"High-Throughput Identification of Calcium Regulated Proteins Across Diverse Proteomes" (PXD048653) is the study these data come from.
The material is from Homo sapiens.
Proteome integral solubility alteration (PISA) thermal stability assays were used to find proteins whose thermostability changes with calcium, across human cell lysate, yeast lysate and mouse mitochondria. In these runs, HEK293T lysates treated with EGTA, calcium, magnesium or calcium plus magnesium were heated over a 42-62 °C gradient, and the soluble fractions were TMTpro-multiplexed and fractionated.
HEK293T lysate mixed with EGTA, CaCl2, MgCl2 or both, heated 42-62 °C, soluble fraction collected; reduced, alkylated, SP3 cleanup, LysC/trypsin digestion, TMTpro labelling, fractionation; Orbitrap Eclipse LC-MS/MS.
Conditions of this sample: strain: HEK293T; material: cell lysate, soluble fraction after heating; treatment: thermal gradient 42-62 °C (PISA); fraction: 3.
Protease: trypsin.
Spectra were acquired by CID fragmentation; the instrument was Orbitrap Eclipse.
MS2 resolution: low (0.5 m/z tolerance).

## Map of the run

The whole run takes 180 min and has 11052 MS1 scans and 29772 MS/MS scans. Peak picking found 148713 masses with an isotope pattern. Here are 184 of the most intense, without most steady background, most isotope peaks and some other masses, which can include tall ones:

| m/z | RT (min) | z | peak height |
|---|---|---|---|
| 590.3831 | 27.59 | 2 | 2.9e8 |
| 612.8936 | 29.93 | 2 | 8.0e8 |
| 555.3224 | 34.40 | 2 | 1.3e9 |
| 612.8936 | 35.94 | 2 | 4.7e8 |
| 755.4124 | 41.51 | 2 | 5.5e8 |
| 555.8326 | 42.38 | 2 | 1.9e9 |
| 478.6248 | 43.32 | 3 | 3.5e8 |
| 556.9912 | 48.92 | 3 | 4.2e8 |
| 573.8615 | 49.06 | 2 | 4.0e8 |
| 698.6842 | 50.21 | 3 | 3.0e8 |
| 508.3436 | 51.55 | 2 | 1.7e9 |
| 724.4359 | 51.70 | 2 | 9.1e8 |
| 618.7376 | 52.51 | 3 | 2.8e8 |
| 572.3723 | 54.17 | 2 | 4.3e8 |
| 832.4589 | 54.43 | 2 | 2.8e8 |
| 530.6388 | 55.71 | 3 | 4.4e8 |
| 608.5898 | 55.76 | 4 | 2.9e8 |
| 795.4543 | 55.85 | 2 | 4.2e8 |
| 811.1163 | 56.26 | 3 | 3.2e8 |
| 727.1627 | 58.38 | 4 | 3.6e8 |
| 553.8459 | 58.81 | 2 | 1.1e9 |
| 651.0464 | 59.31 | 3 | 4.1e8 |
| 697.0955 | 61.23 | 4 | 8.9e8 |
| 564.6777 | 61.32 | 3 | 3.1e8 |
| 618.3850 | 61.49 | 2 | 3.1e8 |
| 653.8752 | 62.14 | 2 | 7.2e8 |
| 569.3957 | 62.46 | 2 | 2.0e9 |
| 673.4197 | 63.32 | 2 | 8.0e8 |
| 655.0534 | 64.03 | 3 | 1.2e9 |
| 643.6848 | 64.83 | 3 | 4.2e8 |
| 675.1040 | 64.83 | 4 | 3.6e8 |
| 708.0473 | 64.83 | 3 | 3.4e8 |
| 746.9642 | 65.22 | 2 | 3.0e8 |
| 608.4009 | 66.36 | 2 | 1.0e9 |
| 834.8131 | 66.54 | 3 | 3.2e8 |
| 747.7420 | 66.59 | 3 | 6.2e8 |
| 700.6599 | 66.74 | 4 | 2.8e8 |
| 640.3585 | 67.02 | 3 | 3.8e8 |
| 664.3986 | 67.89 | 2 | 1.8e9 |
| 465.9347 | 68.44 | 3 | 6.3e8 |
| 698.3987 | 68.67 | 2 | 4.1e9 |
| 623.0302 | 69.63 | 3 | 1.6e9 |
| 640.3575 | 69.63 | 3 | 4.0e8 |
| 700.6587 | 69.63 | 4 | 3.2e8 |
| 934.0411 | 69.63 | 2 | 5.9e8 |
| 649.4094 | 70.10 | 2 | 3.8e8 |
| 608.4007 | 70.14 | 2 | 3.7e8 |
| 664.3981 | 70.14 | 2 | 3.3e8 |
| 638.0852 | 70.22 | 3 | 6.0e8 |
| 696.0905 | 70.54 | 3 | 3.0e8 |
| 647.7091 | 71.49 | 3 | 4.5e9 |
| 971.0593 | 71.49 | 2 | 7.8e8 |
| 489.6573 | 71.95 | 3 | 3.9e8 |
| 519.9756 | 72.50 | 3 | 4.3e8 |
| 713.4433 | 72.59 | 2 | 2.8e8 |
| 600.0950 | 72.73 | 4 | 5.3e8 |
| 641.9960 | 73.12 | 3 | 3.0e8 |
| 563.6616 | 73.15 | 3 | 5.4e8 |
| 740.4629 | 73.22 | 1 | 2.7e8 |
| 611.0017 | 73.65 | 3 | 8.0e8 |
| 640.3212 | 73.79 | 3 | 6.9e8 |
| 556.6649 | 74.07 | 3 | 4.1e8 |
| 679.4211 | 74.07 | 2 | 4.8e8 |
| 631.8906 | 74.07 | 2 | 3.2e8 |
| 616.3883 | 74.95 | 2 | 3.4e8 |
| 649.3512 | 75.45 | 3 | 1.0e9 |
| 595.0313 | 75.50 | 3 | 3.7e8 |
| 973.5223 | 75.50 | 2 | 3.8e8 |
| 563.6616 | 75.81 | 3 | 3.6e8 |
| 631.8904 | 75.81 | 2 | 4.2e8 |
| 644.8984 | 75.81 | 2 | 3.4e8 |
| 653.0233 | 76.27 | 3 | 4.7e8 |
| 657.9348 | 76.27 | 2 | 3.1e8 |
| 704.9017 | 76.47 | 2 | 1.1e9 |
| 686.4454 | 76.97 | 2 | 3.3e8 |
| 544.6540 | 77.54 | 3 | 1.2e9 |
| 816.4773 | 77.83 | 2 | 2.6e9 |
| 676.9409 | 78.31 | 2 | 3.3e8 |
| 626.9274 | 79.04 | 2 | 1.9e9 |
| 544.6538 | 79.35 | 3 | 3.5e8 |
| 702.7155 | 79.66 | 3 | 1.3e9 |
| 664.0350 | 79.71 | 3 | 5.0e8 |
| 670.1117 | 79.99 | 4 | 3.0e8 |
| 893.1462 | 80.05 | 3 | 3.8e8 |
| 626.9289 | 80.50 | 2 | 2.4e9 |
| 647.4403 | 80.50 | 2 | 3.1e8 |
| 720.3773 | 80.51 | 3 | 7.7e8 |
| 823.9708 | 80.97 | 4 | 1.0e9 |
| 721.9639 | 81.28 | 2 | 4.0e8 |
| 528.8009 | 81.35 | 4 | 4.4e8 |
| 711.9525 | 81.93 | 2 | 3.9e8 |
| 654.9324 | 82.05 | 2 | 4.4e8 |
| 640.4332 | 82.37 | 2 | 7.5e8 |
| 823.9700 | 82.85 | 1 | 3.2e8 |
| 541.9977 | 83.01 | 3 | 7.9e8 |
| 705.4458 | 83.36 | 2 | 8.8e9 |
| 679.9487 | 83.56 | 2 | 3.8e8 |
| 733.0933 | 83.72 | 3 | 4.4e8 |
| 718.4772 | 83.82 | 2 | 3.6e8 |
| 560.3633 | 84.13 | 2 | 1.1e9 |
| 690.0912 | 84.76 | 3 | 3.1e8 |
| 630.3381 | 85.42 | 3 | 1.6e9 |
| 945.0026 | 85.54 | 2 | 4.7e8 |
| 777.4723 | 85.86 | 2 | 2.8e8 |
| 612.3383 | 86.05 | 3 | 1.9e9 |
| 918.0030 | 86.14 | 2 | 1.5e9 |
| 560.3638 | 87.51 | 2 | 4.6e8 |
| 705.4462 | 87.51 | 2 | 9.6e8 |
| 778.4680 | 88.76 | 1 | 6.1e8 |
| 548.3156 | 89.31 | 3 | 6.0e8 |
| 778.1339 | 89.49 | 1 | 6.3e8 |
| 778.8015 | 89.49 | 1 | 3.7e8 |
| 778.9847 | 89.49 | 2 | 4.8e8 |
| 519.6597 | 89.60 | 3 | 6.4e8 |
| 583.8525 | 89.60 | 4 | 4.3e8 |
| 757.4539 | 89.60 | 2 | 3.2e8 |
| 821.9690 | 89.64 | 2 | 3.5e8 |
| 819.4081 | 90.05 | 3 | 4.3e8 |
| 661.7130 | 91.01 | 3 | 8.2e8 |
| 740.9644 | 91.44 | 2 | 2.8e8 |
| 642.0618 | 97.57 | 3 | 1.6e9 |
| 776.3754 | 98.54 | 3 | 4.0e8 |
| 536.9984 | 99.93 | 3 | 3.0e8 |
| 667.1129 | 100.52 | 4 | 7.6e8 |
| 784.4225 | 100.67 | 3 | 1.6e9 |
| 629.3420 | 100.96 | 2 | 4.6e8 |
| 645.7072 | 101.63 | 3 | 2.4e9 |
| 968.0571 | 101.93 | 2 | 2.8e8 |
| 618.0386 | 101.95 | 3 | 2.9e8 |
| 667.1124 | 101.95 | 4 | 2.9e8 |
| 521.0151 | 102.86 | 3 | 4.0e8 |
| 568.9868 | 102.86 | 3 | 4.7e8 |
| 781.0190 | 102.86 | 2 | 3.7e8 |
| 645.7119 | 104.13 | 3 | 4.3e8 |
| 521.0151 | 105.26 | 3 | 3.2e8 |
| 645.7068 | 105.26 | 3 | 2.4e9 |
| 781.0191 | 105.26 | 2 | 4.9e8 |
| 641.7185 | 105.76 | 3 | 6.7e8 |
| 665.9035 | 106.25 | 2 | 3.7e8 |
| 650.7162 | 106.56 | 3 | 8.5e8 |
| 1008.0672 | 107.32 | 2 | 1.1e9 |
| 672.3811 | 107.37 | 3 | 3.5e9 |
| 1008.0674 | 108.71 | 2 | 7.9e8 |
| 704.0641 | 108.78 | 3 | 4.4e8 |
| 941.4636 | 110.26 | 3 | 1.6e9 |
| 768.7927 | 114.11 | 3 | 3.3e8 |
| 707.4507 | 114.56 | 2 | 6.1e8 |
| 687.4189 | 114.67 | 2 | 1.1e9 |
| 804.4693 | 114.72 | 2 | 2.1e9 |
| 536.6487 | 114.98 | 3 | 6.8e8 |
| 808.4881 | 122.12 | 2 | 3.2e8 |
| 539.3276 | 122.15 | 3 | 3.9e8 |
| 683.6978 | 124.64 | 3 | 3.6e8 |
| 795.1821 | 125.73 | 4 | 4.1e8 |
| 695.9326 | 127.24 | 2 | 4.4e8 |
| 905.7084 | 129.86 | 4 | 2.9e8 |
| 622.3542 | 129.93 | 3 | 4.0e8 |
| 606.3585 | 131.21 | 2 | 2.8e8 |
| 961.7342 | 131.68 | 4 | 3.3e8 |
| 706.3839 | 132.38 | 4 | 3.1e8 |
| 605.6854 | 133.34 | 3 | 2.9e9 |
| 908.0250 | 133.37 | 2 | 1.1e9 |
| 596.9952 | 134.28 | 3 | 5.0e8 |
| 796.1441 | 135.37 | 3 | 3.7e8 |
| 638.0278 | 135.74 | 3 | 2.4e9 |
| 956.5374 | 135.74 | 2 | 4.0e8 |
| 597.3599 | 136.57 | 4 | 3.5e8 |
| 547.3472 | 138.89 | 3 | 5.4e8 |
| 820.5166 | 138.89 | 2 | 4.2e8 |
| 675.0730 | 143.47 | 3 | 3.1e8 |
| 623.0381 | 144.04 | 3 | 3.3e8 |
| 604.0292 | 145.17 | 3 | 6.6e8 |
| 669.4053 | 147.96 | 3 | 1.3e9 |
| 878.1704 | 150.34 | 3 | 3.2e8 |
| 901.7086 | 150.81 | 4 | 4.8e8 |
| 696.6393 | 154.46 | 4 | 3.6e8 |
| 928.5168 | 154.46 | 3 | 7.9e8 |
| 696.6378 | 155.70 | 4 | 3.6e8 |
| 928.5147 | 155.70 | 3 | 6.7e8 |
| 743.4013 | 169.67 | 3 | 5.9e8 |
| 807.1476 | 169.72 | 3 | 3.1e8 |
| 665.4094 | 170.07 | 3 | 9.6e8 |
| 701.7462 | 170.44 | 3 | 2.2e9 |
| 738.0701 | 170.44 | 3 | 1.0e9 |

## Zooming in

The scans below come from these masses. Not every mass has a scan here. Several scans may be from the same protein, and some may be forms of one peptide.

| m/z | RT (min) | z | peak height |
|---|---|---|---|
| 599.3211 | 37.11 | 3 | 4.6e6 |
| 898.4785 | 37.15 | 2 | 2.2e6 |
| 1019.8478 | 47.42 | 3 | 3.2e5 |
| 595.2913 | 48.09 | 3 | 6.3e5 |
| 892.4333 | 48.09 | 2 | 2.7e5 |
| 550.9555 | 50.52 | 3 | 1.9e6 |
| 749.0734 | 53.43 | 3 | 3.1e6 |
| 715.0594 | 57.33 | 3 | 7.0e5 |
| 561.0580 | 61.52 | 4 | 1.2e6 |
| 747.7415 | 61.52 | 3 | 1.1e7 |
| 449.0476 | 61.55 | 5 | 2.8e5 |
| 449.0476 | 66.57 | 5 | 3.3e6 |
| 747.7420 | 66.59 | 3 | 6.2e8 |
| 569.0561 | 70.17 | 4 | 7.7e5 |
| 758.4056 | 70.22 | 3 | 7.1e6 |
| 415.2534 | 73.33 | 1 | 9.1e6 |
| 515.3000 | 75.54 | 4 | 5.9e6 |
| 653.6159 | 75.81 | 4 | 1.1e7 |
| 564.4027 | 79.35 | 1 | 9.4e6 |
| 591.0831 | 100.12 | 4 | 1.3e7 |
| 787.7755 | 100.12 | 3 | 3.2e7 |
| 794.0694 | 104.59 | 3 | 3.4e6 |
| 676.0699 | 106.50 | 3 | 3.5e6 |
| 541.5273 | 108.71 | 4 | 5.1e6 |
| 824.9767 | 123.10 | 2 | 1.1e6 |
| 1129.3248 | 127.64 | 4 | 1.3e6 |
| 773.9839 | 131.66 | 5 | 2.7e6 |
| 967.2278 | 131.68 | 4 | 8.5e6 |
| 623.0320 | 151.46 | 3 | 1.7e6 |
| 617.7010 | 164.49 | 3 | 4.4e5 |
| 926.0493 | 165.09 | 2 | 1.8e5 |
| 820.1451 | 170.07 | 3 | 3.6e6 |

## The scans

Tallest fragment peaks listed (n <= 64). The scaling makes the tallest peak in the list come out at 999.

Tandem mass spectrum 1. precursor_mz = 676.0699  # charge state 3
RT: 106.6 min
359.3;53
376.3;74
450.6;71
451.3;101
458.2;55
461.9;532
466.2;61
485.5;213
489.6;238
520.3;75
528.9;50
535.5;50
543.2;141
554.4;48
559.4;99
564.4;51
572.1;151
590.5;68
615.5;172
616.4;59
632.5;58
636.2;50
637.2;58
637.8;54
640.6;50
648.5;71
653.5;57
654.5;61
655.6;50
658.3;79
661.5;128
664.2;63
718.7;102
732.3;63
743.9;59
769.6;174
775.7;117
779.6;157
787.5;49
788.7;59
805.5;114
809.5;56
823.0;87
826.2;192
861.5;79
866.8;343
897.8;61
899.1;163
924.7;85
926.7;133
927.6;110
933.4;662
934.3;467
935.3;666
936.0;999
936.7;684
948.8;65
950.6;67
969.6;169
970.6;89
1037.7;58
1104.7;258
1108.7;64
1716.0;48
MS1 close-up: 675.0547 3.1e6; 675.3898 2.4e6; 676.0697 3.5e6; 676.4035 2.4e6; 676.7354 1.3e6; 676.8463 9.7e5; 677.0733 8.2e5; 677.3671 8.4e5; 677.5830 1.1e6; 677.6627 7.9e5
What each peak is: 809.5 y4+ | 461.9 y5++ +I | 1037.7 y6+ +D | 1108.7 y7+ +A | 769.6 y12++ | 826.2 y13++ +I | 376.3 b1+ +(tmtpro)-A | 489.6 b2+ +I | 718.7 b5+ +TGA | 805.5 b6+ +S | 1104.7 b9+ +LAD | 926.7 b13++ | 661.5 y3-NH3+ | 787.5 b6-H2O+
First choice: (tmtpro)-AITGASLADIMAK(tmtpro)R
P(correct): 99%
Alternatives: none

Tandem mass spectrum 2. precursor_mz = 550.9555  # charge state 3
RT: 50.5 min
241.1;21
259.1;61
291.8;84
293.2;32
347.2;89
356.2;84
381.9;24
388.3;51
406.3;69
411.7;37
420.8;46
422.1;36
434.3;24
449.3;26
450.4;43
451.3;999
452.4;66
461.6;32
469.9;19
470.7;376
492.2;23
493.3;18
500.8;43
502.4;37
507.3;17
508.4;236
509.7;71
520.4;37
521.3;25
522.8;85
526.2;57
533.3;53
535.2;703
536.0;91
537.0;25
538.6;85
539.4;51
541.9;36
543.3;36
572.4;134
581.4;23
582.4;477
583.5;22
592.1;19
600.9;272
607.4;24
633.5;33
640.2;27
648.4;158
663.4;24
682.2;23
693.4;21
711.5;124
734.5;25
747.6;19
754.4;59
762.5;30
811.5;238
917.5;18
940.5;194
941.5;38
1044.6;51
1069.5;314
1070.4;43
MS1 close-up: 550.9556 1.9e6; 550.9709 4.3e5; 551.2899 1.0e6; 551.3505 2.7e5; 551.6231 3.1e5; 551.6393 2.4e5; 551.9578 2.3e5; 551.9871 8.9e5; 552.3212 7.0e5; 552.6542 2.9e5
What each peak is: 451.3 y1+ +K(tmtpro) | 582.4 y2+ +M | 291.8 y2++ | 711.5 y3+ +E | 356.2 y3++ | 420.8 y4++ +E | 502.4 y5++ +Y | 434.3 b1+ +(tmtpro)-E | 533.3 b2+ +V | 648.4 b3+ +D | 811.5 b4+ +Y | 940.5 b5+ +E | 470.7 b5++ | 1069.5 b6+ +E | 535.2 b6++ | 452.4 y1+ isotope | 583.5 y2+ isotope | 941.5 b5+ isotope | 1070.4 b6+ isotope
First choice: (tmtpro)-EVDYEEMK(tmtpro)
P(correct): 99%
Alternatives: none

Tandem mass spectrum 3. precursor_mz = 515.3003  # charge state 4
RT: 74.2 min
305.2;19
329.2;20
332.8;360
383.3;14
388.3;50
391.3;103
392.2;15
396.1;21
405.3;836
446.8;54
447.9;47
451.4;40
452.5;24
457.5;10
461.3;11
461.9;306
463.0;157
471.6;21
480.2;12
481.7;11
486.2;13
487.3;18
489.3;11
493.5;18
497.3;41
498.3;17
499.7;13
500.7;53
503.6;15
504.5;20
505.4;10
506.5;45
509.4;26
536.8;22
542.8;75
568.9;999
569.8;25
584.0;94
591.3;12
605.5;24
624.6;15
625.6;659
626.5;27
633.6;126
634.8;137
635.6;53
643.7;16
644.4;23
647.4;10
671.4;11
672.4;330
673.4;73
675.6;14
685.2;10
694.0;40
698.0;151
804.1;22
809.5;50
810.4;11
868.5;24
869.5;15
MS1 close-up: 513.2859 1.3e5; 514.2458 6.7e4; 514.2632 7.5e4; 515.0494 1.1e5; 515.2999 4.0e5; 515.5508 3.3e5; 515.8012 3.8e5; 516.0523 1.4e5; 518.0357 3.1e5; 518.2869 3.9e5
What each peak is: 451.4 y1+ +K(tmtpro) | 332.8 y3++ +GR | 568.9 y7++ | 625.6 y8++ +I | 694.0 y9++ +H | 804.1 y11++ +GY | 672.4 b3+ +(tmtpro)-FGY | 809.5 b4+ +H | 405.3 b4++ | 461.9 b5++ +I | 584.0 b7++ +IM | 633.6 b8++ +V | 698.0 b9++ +E | 644.4 a3+ | 673.4 b3+ isotope | 810.4 b4+ isotope
First choice: (tmtpro)-FGYHIIMVEGRK(tmtpro)
P(correct): 99%
Alternatives: none

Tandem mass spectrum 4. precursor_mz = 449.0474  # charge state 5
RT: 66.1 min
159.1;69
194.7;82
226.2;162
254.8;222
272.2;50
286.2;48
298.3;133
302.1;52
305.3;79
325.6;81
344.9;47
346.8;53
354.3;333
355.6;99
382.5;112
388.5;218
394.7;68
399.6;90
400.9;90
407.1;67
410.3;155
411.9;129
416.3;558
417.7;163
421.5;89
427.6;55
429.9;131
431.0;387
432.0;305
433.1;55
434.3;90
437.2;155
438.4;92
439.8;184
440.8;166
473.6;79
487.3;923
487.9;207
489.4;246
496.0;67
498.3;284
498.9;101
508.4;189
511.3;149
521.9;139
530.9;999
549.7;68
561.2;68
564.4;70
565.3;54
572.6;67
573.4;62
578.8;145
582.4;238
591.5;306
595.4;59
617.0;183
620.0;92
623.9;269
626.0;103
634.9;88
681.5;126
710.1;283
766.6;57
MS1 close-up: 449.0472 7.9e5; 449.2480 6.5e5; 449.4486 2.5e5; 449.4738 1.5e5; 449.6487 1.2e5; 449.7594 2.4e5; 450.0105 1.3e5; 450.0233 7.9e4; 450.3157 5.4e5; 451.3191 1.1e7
What each peak is: 226.2 y1++ +K(tmtpro) | 508.4 y2+ +G | 254.8 y2++ | 595.4 y3+ +S | 298.3 y3++ | 498.3 y7++ | 591.5 y8++ +W | 634.9 y9++ +S | 431.0 b5++ | 487.3 b6++ +I | 530.9 b7++ +S | 623.9 b8++ +W | 681.5 b9++ +D | 710.1 b10++ +G | 766.6 b11++ +L | 434.3 y1-NH3+ | 521.9 b7-H2O++ | 159.1 imm. W
First choice: (tmtpro)-NRPTSISWDGLDSGK(tmtpro)
P(correct): 99%
Alternatives: none

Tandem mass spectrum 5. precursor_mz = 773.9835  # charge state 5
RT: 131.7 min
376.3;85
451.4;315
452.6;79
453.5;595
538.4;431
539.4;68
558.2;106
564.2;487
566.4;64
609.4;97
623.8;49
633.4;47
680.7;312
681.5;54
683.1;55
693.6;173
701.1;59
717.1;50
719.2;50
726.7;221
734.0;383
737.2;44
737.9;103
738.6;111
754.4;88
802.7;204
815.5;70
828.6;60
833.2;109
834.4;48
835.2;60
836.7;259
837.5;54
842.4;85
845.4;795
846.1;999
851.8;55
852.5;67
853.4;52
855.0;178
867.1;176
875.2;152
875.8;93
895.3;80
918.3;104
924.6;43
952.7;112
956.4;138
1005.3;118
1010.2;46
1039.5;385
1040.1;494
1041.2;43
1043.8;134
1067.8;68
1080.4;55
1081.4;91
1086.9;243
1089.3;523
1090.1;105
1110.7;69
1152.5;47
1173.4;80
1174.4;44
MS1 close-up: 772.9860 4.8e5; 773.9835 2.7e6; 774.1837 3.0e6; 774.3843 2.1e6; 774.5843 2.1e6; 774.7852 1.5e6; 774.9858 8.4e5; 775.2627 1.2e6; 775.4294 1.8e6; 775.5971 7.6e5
What each peak is: 451.4 y1+ +K(tmtpro) | 538.4 y2+ +S | 609.4 y3+ +A | 738.6 y4+ +E | 633.4 y8++ | 683.1 y9++ +V | 845.4 y12++ +PDL | 895.3 y13++ +V | 952.7 y14++ +D | 1010.2 y15++ +D | 1067.8 y16++ +D | 376.3 b1+ +(tmtpro)-A | 453.5 b3++ +PK(tmtpro) | 566.4 b5++ +PE | 680.7 b7++ +DI | 737.9 b8++ +D | 802.7 b9++ +E | 867.1 b10++ +E | 924.6 b11++ +D | 1039.5 b13++ +DD | 1089.3 b14++ +V | 539.4 y2+ isotope
First choice: (tmtpro)-APK(tmtpro)PEDIDEEDDDVPDLVENFDEASK(tmtpro) + a sodium ion in place of a proton (+21.982 Da) (site open)
P(correct): 90%
Alternatives: none

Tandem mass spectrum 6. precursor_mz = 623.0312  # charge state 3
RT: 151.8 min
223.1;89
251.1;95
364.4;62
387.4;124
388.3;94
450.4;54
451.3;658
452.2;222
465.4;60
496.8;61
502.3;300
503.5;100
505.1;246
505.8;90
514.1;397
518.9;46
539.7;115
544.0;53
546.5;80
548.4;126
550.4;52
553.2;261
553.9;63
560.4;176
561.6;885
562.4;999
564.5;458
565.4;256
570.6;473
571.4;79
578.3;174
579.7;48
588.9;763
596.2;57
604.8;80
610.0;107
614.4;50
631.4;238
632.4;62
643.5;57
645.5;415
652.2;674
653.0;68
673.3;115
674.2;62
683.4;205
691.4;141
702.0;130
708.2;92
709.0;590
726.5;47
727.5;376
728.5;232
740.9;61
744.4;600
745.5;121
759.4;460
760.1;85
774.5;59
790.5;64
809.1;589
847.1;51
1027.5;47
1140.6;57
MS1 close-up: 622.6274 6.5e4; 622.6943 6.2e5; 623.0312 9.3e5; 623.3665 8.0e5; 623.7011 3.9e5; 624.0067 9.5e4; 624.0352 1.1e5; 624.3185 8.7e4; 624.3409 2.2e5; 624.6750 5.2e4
What each peak is: -
First choice: no confident match

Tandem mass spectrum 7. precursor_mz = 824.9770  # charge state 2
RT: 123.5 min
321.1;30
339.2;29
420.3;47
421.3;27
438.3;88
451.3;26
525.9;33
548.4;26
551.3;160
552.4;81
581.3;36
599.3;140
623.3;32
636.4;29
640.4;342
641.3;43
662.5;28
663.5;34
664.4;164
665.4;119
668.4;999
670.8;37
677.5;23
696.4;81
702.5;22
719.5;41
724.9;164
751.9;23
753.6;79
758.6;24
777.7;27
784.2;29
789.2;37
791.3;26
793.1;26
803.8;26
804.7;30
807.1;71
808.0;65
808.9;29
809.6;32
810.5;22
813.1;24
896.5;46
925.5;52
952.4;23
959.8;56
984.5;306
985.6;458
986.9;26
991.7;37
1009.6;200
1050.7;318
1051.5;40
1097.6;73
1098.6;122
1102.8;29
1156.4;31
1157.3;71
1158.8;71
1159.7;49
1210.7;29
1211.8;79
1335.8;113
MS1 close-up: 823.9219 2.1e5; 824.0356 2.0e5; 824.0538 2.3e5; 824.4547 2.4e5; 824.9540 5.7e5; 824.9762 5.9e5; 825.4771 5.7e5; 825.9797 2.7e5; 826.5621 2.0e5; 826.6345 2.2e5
What each peak is: 451.3 y1+ +K(tmtpro) | 552.4 y2+ +T | 1097.6 b7+ | 984.5 y5+ or b6+
First choice: (tmtpro)-SDGTRYITK(tmtpro)
P(correct): 35%
Alternatives: none

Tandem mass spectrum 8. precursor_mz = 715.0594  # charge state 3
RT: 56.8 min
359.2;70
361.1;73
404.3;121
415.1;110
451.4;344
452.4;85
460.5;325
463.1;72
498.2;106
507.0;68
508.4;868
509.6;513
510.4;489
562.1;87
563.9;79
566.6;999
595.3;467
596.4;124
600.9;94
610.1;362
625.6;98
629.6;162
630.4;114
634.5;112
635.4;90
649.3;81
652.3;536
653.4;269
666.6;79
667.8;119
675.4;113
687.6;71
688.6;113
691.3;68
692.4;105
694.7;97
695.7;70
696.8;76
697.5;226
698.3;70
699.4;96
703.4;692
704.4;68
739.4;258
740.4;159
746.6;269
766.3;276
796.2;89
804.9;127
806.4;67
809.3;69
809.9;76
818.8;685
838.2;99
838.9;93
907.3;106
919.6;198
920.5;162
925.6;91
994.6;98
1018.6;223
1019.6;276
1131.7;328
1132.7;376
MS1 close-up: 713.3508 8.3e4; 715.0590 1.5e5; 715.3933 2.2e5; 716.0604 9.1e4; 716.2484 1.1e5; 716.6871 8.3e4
What each peak is: 451.4 y1+ +K(tmtpro) | 508.4 y2+ +G | 595.3 y3+ +S | 652.3 y4+ +G | 739.4 y5+ +S | 925.6 y7+ +GE | 507.0 y8++ +S | 404.3 b1+ +(tmtpro)-V | 806.4 b4+ +NQC(cam) | 919.6 b5+ +I | 1018.6 b6+ +V | 1131.7 b7+ +I | 566.6 b7++ | 610.1 b8++ +S | 703.4 b10++ +GE | 746.6 b11++ +S | 818.8 b13++ +GS | 994.6 y8-H2O+ | 600.9 b8-H2O++ | 452.4 y1+ isotope | 596.4 y3+ isotope | 653.4 y4+ isotope | 740.4 y5+ isotope
First choice: (tmtpro)-VNQC(cam)IVISGESGSGK(tmtpro)
P(correct): 99%
Alternatives: none

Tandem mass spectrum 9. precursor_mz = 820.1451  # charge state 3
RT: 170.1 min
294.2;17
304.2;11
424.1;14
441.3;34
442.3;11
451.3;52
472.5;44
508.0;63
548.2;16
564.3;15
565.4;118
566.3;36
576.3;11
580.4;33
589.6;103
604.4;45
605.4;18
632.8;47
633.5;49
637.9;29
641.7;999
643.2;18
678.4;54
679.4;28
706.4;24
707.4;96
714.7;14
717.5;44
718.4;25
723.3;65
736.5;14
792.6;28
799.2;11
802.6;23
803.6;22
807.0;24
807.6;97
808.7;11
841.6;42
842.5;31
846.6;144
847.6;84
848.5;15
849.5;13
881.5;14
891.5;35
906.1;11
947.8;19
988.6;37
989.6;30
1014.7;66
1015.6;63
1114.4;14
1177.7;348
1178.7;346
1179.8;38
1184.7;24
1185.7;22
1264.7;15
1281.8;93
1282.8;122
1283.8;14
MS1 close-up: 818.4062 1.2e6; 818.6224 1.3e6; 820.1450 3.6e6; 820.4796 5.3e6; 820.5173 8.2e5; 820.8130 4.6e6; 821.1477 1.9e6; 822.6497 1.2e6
What each peak is: 451.3 y1+ +K(tmtpro) | 565.4 y2+ +N | 678.4 y3+ +L | 841.6 y4+ +Y | 988.6 y5+ +F | 1184.7 y7+ +PV | 1281.8 y8+ +P | 641.7 y8++ | 807.0 y11++ +PAY | 604.4 b3+ +(tmtpro)-IVS | 717.5 b4+ +L | 846.6 b5+ +E | 1014.7 b7+ +PA | 1177.7 b8+ +Y | 589.6 b8++ | 637.9 b9++ +P | 580.4 b8-H2O++ | 566.3 y2+ isotope | 605.4 b3+ isotope | 679.4 y3+ isotope | 718.4 b4+ isotope | 847.6 b5+ isotope | 989.6 y5+ isotope | 1185.7 y7+ isotope
First choice: (tmtpro)-IVSLEPAYPPVFYLNK(tmtpro)
P(correct): 99%
Alternatives: none

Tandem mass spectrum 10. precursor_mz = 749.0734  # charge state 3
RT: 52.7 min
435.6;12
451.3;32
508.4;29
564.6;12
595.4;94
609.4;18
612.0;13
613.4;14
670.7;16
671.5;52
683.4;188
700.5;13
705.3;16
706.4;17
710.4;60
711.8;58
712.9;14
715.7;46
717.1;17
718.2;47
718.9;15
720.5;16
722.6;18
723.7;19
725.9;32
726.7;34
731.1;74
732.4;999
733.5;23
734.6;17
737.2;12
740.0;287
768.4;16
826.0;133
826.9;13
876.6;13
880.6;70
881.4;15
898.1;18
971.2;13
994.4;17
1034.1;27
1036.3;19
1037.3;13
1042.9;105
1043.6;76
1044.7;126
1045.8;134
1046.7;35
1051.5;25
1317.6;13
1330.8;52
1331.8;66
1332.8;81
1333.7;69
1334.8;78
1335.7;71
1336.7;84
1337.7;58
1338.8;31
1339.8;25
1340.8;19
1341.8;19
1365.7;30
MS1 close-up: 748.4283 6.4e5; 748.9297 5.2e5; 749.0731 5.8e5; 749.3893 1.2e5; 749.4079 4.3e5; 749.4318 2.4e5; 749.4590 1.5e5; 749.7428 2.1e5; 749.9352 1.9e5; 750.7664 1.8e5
Against scan 4, this peptide measures about 4.00 Da heavier. Shared peaks include scan 4's y2+ and y3+. Shifted by that mass, divided by the ion's charge: that scan's b9++ to 683.4, b10++ to 711.8.
What each peak is: 451.3 y1+ +K(tmtpro) | 508.4 y2+ +G | 595.4 y3+ +S | 710.4 y4+ +D | 880.6 y6+ +GL | 1365.7 b9+ | 683.4 b9++ | 711.8 b10++ +G | 826.0 b12++ +LD | 1043.6 b7-NH3+
First choice: (tmtpro)-NRPTSISW(kyn)DGLDSGK(tmtpro)
P(correct): 80%
Alternatives: none

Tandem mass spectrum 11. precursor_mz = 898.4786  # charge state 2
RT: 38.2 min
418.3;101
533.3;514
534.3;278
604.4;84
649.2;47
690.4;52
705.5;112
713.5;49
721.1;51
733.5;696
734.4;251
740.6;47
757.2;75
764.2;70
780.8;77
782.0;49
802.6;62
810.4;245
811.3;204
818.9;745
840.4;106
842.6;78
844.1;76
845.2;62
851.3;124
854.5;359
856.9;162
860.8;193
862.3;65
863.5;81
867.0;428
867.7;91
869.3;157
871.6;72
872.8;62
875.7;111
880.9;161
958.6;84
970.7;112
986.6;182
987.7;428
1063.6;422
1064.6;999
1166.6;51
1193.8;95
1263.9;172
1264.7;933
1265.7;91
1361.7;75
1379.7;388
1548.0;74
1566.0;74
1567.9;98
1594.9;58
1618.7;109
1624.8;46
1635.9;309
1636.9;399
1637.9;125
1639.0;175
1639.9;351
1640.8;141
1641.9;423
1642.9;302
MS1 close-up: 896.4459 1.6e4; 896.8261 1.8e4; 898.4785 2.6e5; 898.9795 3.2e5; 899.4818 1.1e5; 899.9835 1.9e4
What each peak is: 713.5 y7+ | 810.4 y8+ +P | 1063.6 y10+ +PR | 1263.9 y12+ +AE | 533.3 b2+ +(tmtpro)-LD | 604.4 b3+ +A | 733.5 b4+ +E | 986.6 b6+ +PR | 1635.9 b12+ | 1361.7 y13-NH3+ | 705.5 a4+ | 802.6 a5+ | 958.6 a6+ | 418.3 b1+ or y4+ | 734.4 b4+ isotope
First choice: (tmtpro)-LDAEPRPPPTQEAA
P(correct): 99%
Alternatives: none

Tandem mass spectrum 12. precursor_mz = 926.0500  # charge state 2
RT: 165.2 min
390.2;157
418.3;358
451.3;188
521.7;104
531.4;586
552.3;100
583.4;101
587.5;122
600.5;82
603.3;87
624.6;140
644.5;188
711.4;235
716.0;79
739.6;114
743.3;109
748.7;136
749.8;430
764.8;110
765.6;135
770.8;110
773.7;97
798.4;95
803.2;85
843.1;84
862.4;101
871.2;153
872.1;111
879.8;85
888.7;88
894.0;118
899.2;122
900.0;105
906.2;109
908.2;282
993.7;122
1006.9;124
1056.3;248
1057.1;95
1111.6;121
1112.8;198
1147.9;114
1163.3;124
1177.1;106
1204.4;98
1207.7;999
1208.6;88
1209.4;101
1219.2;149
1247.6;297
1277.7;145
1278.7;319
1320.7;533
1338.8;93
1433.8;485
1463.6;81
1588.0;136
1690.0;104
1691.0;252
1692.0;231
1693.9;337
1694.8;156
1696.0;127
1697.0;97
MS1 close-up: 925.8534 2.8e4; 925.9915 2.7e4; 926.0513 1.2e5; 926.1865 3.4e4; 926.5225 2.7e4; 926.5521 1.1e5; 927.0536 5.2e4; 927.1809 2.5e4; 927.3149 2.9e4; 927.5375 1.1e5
What each peak is: 1207.7 y11+ | 1320.7 y12+ +L | 1433.8 y13+ +I | 418.3 b1+ +(tmtpro)-L | 644.5 b3+ +IL | 1588.0 b12-H2O+ | 531.4 b2+ or y5+ | 1208.6 y11+ isotope
First choice: (tmtpro)-LILPYSLSEAITAR
P(correct): 85%
Alternatives: none

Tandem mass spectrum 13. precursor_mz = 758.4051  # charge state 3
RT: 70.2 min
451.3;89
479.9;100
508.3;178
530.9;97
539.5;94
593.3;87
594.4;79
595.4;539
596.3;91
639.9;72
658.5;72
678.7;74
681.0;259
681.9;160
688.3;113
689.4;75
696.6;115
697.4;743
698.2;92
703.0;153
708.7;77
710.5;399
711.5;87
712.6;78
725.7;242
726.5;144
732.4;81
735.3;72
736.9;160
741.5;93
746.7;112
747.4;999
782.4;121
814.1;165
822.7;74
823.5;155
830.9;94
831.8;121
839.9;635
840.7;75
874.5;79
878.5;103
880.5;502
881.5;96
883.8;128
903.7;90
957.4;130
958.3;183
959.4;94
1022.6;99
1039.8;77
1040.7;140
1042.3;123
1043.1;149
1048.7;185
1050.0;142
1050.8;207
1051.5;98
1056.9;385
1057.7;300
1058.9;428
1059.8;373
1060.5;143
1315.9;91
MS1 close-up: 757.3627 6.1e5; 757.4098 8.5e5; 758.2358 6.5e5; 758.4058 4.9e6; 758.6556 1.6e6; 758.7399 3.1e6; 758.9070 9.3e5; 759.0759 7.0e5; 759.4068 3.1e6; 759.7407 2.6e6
Relative to scan 4, the neutral mass is about 31.99 Da heavier. Shared peaks include scan 4's b7++, y2+ and y3+. Moved by the same mass, divided by the ion's charge: scan 4's b8++ to 639.9, b9++ to 697.4, b11++ to 782.4.
What each peak is: 451.3 y1+ +K(tmtpro) | 508.3 y2+ +G | 595.4 y3+ +S | 710.5 y4+ +D | 823.5 y5+ +L | 880.5 y6+ +G | 1060.5 b7+ | 530.9 b7++ | 639.9 b8++ +W(diox) | 697.4 b9++ +D | 782.4 b11++ +GL | 839.9 b12++ +D | 883.8 b13++ +S | 830.9 b12-H2O++ | 874.5 b13-H2O++ | 596.3 y3+ isotope | 711.5 y4+ isotope | 881.5 y6+ isotope
First choice: (tmtpro)-NRPTSISW(diox)DGLDSGK(tmtpro)
P(correct): 85%
Alternatives: none

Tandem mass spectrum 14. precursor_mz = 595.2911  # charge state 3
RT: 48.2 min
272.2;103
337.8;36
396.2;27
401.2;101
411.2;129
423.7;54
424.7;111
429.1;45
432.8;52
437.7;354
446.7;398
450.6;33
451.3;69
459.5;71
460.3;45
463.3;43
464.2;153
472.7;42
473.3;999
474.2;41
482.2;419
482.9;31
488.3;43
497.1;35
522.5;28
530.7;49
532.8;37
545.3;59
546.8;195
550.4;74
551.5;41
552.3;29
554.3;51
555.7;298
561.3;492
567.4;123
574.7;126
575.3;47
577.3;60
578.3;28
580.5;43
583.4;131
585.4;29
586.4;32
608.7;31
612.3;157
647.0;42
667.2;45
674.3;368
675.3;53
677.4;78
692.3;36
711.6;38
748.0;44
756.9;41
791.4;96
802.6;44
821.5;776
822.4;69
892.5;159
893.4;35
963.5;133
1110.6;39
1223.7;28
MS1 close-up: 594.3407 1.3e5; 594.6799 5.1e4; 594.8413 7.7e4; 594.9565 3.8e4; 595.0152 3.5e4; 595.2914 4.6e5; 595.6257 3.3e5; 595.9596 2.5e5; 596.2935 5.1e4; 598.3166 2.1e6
What each peak is: 272.2 y2+ +PR | 401.2 y3+ +E | 561.3 y4+ +C(cam) | 674.3 y5+ +L | 337.8 y5++ | 821.5 y6+ +F | 411.2 y6++ | 554.3 y9++ +NTA | 677.4 b4+ | 791.4 b5+ +N | 963.5 b7+ +TA | 482.2 b7++ | 1110.6 b8+ +F | 555.7 b8++ | 1223.7 b9+ +L | 612.3 b9++ | 692.3 b10++ +C(cam) | 756.9 b11++ +E | 546.8 b8-H2O++ | 463.3 a2+ | 437.7 b6-H2O++ or y7-H2O++ | 446.7 y7++ or b6++ | 473.3 b2-H2O+ or b7-H2O++ | 892.5 y7+ or b6+ | 675.3 y5+ isotope | 822.4 y6+ isotope
First choice: (tmtpro)-ADGENTAFLC(cam)EPR
P(correct): 99%
Alternatives: none

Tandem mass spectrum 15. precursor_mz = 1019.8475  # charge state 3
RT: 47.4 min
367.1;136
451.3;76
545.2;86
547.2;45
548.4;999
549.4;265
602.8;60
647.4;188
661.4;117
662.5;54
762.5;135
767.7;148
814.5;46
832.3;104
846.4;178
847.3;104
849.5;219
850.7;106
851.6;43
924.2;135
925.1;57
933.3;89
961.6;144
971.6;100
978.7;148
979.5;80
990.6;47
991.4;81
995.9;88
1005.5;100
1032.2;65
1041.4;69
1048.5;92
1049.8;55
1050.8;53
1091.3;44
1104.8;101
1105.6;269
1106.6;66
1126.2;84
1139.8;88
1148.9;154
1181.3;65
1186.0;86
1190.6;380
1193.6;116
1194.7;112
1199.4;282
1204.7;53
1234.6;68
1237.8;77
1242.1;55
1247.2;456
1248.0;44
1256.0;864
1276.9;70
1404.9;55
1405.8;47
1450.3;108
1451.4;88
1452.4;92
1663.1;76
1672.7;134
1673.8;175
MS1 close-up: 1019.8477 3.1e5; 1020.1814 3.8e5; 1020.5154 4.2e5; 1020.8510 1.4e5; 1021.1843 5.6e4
What each peak is: 451.3 y1+ +K(tmtpro) | 548.4 y2+ +P | 661.4 y3+ +L | 762.5 y4+ +T | 849.5 y5+ +S | 978.7 y6+ +E | 1049.8 y7+ +A | 1193.6 y9+ +GS | 647.4 b3+ +(tmtpro)-RAD | 1105.6 b7+ | 1204.7 b8+ +V | 602.8 b8++ | 767.7 b11++ +AEE | 832.3 b12++ +E | 933.3 b14++ +TT | 961.6 b15++ +G | 1104.8 b18++ +SAE | 1199.4 b20++ +ST | 1256.0 b21++ +L | 990.6 b6-H2O+ | 991.4 b6-NH3+ | 924.2 b14-H2O++ | 995.9 b16-H2O++ | 1139.8 b19-H2O++ | 1148.9 b19++ or y19++ | 549.4 y2+ isotope | 662.5 y3+ isotope | 850.7 y5+ isotope | 979.5 y6+ isotope | 1106.6 b7+ isotope
First choice: (tmtpro)-RADNC(cam)SPVAEEETTGSAESTLPK(tmtpro)
P(correct): 99%
Alternatives: none

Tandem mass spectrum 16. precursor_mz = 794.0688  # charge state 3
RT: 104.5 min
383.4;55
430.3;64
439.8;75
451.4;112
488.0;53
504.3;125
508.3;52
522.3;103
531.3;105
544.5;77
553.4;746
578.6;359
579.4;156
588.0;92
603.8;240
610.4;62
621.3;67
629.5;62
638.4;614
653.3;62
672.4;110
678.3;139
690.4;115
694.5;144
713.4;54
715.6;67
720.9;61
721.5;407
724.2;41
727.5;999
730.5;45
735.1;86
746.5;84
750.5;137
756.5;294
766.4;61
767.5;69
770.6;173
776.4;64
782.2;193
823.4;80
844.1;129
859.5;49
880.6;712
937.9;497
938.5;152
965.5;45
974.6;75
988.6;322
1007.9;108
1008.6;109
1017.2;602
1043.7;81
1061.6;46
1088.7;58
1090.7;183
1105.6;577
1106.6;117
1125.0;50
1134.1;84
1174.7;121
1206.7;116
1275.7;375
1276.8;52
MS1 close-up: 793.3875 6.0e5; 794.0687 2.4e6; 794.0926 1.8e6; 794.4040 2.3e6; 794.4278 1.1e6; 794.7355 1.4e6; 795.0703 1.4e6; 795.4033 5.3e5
What each peak is: 383.4 y4++ | 439.8 y5++ +L | 504.3 y6++ +E | 610.4 y8++ +IV | 770.6 y10++ +C(cam)C(cam) | 880.6 y12++ +YG | 937.9 y13++ +D | 988.6 y14++ +T | 1017.2 y15++ +G | 1090.7 y16++ +F | 727.5 y16+++ | 1134.1 y17++ +S | 621.3 b6+ | 1088.7 y7-H2O+ | 1125.0 y17-H2O++ | 766.4 b7-H2O+ | 823.4 b8-H2O+ | 678.3 b12-H2O++ or y15+++ | 690.4 y9++ or y3-H2O+ | 756.5 y17+++ or a7+
First choice: ISFGTDYGC(cam)C(cam)IVELGK(tmtpro)TR
P(correct): 99%
Alternatives: none

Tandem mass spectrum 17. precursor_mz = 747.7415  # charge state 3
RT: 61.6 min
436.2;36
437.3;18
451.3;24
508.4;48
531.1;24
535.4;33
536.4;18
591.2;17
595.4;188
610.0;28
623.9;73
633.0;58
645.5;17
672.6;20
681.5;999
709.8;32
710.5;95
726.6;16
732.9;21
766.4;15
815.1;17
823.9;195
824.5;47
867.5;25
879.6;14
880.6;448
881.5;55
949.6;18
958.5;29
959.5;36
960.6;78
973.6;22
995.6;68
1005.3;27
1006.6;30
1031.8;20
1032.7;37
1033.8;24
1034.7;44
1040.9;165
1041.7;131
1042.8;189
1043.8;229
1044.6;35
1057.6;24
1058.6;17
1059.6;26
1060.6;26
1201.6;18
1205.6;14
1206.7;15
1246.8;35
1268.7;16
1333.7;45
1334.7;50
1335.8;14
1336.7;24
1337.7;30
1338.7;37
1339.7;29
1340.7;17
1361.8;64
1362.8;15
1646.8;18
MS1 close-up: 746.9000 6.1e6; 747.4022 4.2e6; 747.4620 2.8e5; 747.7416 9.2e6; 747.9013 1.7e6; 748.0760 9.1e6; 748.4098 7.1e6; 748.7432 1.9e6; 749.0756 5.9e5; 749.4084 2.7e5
The same neutral mass as scan 4, at another charge, but 4 min earlier. Recurring here: scan 4's b7++, b8++, b9++, b10++, y2+ and y3+.
What each peak is: 451.3 y1+ +K(tmtpro) | 508.4 y2+ +G | 595.4 y3+ +S | 710.5 y4+ +D | 880.6 y6+ +GL | 995.6 y7+ +D | 1268.7 y9+ +SW | 973.6 b6+ | 531.1 b7++ +S | 1246.8 b8+ +W | 623.9 b8++ | 1361.8 b9+ +D | 681.5 b9++ | 709.8 b10++ +G | 823.9 b12++ +LD | 867.5 b13++ +S | 881.5 y6+ isotope | 1362.8 b9+ isotope
First choice: (tmtpro)-NRPTSISWDGLDSGK(tmtpro)
P(correct): 99%
Alternatives: none

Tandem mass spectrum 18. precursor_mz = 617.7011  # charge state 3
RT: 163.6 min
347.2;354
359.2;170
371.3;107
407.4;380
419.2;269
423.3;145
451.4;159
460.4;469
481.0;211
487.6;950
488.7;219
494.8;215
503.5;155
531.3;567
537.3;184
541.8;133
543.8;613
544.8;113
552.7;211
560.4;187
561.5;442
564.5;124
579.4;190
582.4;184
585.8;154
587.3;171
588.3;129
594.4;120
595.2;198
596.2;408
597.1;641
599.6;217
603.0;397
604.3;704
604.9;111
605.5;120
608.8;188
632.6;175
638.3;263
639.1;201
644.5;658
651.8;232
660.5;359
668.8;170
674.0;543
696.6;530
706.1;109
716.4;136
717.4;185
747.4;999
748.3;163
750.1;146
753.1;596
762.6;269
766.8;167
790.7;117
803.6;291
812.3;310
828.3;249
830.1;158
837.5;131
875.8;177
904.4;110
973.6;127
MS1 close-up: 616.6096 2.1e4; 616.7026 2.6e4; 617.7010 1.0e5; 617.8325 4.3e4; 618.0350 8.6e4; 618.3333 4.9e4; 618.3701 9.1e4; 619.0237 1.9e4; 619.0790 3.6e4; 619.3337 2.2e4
What each peak is: 347.2 y3+ +TAR | 460.4 y4+ +I | 531.3 y5+ +A | 660.5 y6+ +E | 747.4 y7+ +S | 604.3 y11++ | 717.4 y13++ +IL | 644.5 b3+ +(tmtpro)-LIL | 696.6 b10++ | 753.1 b11++ +I | 803.6 b12++ +T | 973.6 b6-H2O+ | 543.8 b7-H2O++ | 748.3 y7+ isotope
First choice: (tmtpro)-LILPYSLSEAITAR
P(correct): 99%
Alternatives: none

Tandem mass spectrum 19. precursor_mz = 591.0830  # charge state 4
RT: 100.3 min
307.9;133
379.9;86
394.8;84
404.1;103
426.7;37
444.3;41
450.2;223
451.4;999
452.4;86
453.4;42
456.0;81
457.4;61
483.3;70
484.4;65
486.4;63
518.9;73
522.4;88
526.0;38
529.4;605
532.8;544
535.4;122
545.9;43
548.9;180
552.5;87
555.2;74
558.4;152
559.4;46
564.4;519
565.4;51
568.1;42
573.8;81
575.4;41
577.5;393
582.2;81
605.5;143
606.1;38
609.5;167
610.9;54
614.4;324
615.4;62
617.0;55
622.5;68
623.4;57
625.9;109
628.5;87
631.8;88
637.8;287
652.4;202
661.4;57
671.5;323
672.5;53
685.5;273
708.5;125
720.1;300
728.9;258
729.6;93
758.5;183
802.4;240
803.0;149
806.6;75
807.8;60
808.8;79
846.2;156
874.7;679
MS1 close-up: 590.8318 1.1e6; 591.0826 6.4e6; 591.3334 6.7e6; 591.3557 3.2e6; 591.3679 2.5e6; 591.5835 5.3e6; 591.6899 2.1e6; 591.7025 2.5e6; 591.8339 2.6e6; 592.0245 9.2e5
What each peak is: 451.4 y1+ +K(tmtpro) | 614.4 y2+ +Y | 307.9 y2++ | 671.5 y3+ +G | 758.5 y4+ +S | 379.9 y4++ | 548.9 b4++ | 605.5 b5++ +L | 685.5 b6++ +C(cam) | 728.9 b7++ +S | 802.4 b8++ +F | 846.2 b9++ +S | 874.7 b10++ +G | 720.1 b7-H2O++ | 452.4 y1+ isotope | 615.4 y2+ isotope | 672.5 y3+ isotope
First choice: (tmtpro)-MK(tmtpro)VELC(cam)SFSGYK(tmtpro)
P(correct): 99%
Alternatives: none

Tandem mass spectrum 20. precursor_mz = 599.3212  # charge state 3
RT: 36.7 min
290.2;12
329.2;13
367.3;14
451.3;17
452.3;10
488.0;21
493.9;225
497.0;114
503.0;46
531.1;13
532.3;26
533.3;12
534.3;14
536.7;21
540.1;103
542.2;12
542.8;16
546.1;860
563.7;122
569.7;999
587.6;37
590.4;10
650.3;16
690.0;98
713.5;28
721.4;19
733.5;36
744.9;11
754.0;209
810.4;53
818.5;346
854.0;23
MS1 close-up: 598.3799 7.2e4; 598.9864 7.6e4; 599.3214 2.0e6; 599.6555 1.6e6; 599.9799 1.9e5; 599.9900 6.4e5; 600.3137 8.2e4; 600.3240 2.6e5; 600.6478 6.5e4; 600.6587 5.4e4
Same neutral mass as scan 11, at another charge, but 2 min earlier. Recurring here: scan 11's b4+, y7+ and y8+.
What each peak is: 713.5 y7+ | 810.4 y8+ +P | 532.3 y10++ +PR | 733.5 b4+ | 493.9 b6++ +PR | 754.0 b11++ | 818.5 b12++ +E | 854.0 b13++ +A | 690.0 y13++ or b10++
First choice: (tmtpro)-LDAEPRPPPTQEAA
P(correct): 99%
Alternatives: none

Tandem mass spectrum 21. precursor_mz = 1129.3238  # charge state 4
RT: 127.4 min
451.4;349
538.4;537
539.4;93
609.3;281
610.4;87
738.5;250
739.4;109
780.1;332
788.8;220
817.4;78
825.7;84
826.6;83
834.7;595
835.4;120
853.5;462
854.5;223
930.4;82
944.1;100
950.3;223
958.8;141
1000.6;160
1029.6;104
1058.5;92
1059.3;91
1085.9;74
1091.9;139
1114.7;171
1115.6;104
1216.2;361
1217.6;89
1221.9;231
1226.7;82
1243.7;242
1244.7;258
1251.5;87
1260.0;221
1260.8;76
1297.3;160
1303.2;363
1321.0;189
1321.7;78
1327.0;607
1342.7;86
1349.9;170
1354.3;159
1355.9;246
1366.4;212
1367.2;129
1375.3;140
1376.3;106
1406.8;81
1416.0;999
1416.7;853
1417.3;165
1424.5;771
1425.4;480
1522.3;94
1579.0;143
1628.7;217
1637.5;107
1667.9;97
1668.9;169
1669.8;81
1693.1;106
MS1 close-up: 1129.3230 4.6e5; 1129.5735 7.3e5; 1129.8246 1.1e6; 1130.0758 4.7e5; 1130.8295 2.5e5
Against scan 5, this peptide measures about 648.38 Da heavier. Recurring here: that scan's y1+, y2+, y3+ and y4+.
What each peak is: 451.4 y1+ +K(tmtpro) | 538.4 y2+ +S | 609.3 y3+ +A | 738.5 y4+ +E | 853.5 y5+ +D | 1000.6 y6+ +F | 1114.7 y7+ +N | 1243.7 y8+ +E | 1342.7 y9+ +V | 1667.9 y12+ +PDL | 834.7 y12++ | 788.8 b9++ | 1424.5 b20++ | 1058.5 b23+++ +PDL | 835.4 y5-H2O+ | 1226.7 y8-NH3+ | 1029.6 b7-NH3+ | 1260.0 b17++ or b28+++ | 539.4 y2+ isotope | 610.4 y3+ isotope | 739.4 y4+ isotope | 854.5 y5+ isotope | 1115.6 y7+ isotope
First choice: QVLDSK(tmtpro)APK(tmtpro)PEDIDEEDDDVPDLVENFDEASK(tmtpro)
P(correct): 90%
Alternatives: none

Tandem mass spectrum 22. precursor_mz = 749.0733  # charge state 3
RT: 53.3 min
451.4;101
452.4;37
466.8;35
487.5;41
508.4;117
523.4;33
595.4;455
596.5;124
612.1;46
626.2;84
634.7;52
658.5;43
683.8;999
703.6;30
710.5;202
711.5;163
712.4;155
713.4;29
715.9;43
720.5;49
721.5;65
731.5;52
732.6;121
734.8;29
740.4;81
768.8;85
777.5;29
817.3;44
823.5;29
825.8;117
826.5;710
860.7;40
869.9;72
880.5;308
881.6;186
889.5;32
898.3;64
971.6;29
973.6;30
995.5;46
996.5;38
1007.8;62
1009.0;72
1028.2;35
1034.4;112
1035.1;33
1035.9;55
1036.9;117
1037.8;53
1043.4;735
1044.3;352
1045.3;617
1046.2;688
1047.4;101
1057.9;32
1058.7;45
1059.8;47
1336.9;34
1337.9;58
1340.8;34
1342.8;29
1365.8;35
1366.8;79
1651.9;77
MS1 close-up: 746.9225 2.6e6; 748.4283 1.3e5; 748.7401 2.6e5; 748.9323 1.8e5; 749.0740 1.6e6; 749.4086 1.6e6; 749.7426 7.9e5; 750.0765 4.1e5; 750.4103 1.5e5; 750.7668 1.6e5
Relative to scan 17, this peptide measures about 4.00 Da heavier. Recurring here: scan 17's b6+, y1+, y2+, y3+, y4+, y6+ and y7+. Shifted by that mass, divided by the ion's charge: that scan's b8++ to 626.2, b9+ to 1365.8, b9++ to 683.8, b12++ to 825.8.
What each peak is: 451.4 y1+ +K(tmtpro) | 508.4 y2+ +G | 595.4 y3+ +S | 710.5 y4+ +D | 823.5 y5+ +L | 880.5 y6+ +G | 995.5 y7+ +D | 973.6 b6+ | 626.2 b8++ +SW(kyn) | 1365.8 b9+ +D | 683.8 b9++ | 768.8 b11++ +GL | 825.8 b12++ +D | 452.4 y1+ isotope | 596.5 y3+ isotope | 881.6 y6+ isotope
First choice: (tmtpro)-NRPTSISW(kyn)DGLDSGK(tmtpro)
P(correct): 75%
Alternatives: none

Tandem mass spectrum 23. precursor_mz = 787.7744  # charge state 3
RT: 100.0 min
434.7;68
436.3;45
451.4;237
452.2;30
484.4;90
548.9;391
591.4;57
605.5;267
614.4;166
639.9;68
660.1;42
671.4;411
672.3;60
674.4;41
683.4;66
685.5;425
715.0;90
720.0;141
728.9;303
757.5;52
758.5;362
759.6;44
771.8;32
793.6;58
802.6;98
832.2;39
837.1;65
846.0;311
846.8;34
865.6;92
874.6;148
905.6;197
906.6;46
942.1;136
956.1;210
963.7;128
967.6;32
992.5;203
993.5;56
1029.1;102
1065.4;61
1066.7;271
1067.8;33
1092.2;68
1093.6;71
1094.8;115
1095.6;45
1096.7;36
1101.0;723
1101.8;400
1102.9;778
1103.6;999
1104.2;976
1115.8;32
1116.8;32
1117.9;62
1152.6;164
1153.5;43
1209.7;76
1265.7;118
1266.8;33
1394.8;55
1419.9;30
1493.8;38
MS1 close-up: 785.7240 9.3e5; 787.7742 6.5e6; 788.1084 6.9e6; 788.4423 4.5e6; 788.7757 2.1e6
The same neutral mass as scan 19, in a different charge state and at about the same time. The peaks in common include that scan's b7++, b8++, b9++, b10++, y1+, y2+, y3+ and y4+.
What each peak is: 451.4 y1+ +K(tmtpro) | 614.4 y2+ +Y | 671.4 y3+ +G | 758.5 y4+ +S | 905.6 y5+ +F | 992.5 y6+ +S | 1152.6 y7+ +C(cam) | 1265.7 y8+ +L | 1394.8 y9+ +E | 1493.8 y10+ +V | 963.7 y11++ +K(tmtpro) | 436.3 b1+ +(tmtpro)-M | 967.6 b3+ +K(tmtpro)V | 484.4 b3++ | 1096.7 b4+ +E | 548.9 b4++ | 1209.7 b5+ +L | 605.5 b5++ | 685.5 b6++ +C(cam) | 728.9 b7++ +S | 802.6 b8++ +F | 846.0 b9++ +S | 874.6 b10++ +G | 956.1 b11++ +Y | 720.0 b7-H2O++ | 793.6 b8-H2O++ | 837.1 b9-H2O++ | 865.6 b10-H2O++ | 452.2 y1+ isotope | 672.3 y3+ isotope | 759.6 y4+ isotope | 906.6 y5+ isotope | 993.5 y6+ isotope | 1153.5 y7+ isotope | 1266.8 y8+ isotope
First choice: (tmtpro)-MK(tmtpro)VELC(cam)SFSGYK(tmtpro)
P(correct): 99%
Alternatives: none

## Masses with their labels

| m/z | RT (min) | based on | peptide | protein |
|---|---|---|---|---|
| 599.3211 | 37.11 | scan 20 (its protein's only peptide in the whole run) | (tmtpro)-LDAEPRPPPTQEAA | FARSA (rests on one peptide) |
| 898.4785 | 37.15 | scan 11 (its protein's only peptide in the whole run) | (tmtpro)-LDAEPRPPPTQEAA | FARSA (rests on one peptide) |
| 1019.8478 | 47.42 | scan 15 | (tmtpro)-RADNC(cam)SPVAEEETTGSAESTLPK(tmtpro) | TANC1 |
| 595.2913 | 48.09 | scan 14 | (tmtpro)-ADGENTAFLC(cam)EPR | TANC1 |
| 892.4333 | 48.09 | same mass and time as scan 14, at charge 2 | (tmtpro)-ADGENTAFLC(cam)EPR | TANC1 |
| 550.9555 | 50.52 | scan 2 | (tmtpro)-EVDYEEMK(tmtpro) | DSG2 |
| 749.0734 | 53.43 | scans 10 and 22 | (tmtpro)-NRPTSISW(kyn)DGLDSGK(tmtpro) (uncertain) | PEBP1, if the peptide is right |
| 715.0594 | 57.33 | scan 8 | (tmtpro)-VNQC(cam)IVISGESGSGK(tmtpro) | MYO9B |
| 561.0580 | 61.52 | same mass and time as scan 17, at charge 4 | (tmtpro)-NRPTSISWDGLDSGK(tmtpro) | PEBP1 |
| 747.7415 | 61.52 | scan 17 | (tmtpro)-NRPTSISWDGLDSGK(tmtpro) | PEBP1 |
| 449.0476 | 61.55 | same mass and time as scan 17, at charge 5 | (tmtpro)-NRPTSISWDGLDSGK(tmtpro) | PEBP1 |
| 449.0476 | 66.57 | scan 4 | (tmtpro)-NRPTSISWDGLDSGK(tmtpro) | PEBP1 |
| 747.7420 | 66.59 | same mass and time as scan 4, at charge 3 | (tmtpro)-NRPTSISWDGLDSGK(tmtpro) | PEBP1 |
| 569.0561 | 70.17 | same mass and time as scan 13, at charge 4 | (tmtpro)-NRPTSISW(diox)DGLDSGK(tmtpro) | PEBP1 |
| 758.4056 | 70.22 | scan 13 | (tmtpro)-NRPTSISW(diox)DGLDSGK(tmtpro) | PEBP1 |
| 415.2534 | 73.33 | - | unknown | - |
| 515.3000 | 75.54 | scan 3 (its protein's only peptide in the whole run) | (tmtpro)-FGYHIIMVEGRK(tmtpro) | PIN4 (rests on one peptide) |
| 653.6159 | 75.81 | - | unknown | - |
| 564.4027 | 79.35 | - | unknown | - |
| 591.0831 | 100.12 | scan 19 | (tmtpro)-MK(tmtpro)VELC(cam)SFSGYK(tmtpro) | RPL24 |
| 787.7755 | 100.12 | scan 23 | (tmtpro)-MK(tmtpro)VELC(cam)SFSGYK(tmtpro) | RPL24 |
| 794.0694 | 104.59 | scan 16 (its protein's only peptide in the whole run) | ISFGTDYGC(cam)C(cam)IVELGK(tmtpro)TR | EXOSC9 (rests on one peptide) |
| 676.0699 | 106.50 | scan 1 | (tmtpro)-AITGASLADIMAK(tmtpro)R | RPL24 |
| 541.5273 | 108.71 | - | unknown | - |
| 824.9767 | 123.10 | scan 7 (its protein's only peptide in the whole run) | (tmtpro)-SDGTRYITK(tmtpro) (only a guess) | PDZRN3 (or a close relative), if the peptide is right (rests on one peptide) |
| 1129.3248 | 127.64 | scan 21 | QVLDSK(tmtpro)APK(tmtpro)PEDIDEEDDDVPDLVENFDEASK(tmtpro) | BTF3L4 |
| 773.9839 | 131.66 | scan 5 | (tmtpro)-APK(tmtpro)PEDIDEEDDDVPDLVENFDEASK(tmtpro) + a sodium ion in place of a proton (+21.982 Da) (site open) | BTF3L4 |
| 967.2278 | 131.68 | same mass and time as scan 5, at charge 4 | (tmtpro)-APK(tmtpro)PEDIDEEDDDVPDLVENFDEASK(tmtpro) plus a sodium ion in place of a proton (+21.982 Da), site not determined | BTF3L4 |
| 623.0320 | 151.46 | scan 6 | unknown | - |
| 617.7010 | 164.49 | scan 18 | (tmtpro)-LILPYSLSEAITAR | MYO9B |
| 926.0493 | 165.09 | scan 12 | (tmtpro)-LILPYSLSEAITAR | MYO9B |
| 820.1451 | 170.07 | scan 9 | (tmtpro)-IVSLEPAYPPVFYLNK(tmtpro) | DSG2 |

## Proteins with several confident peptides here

- Scans 1, 19 and 23: 2 peptides of Large ribosomal subunit protein eL24 (RPL24, P83731). These scans cover residues 1-12 and 81-94 of its 157 residues.
- Scans 2 and 9: 2 peptides of Desmoglein-2 (DSG2, Q14126). These scans cover residues 200-215 and 339-346 of its 1118 residues.
- Scans 5 and 21: 2 peptides of Transcription factor BTF3 homolog 4 (BTF3L4, Q96K17). These scans cover residues 123-154 of its 158 residues.
- Scans 8, 12 and 18: 2 peptides of Unconventional myosin-IXb (MYO9B, Q13459). These scans cover residues 231-245 and 465-478 of its 2157 residues.
- Scans 14 and 15: 2 peptides of Protein TANC1 (TANC1, Q9C0D5). These scans cover residues 265-287 and 825-837 of its 1861 residues.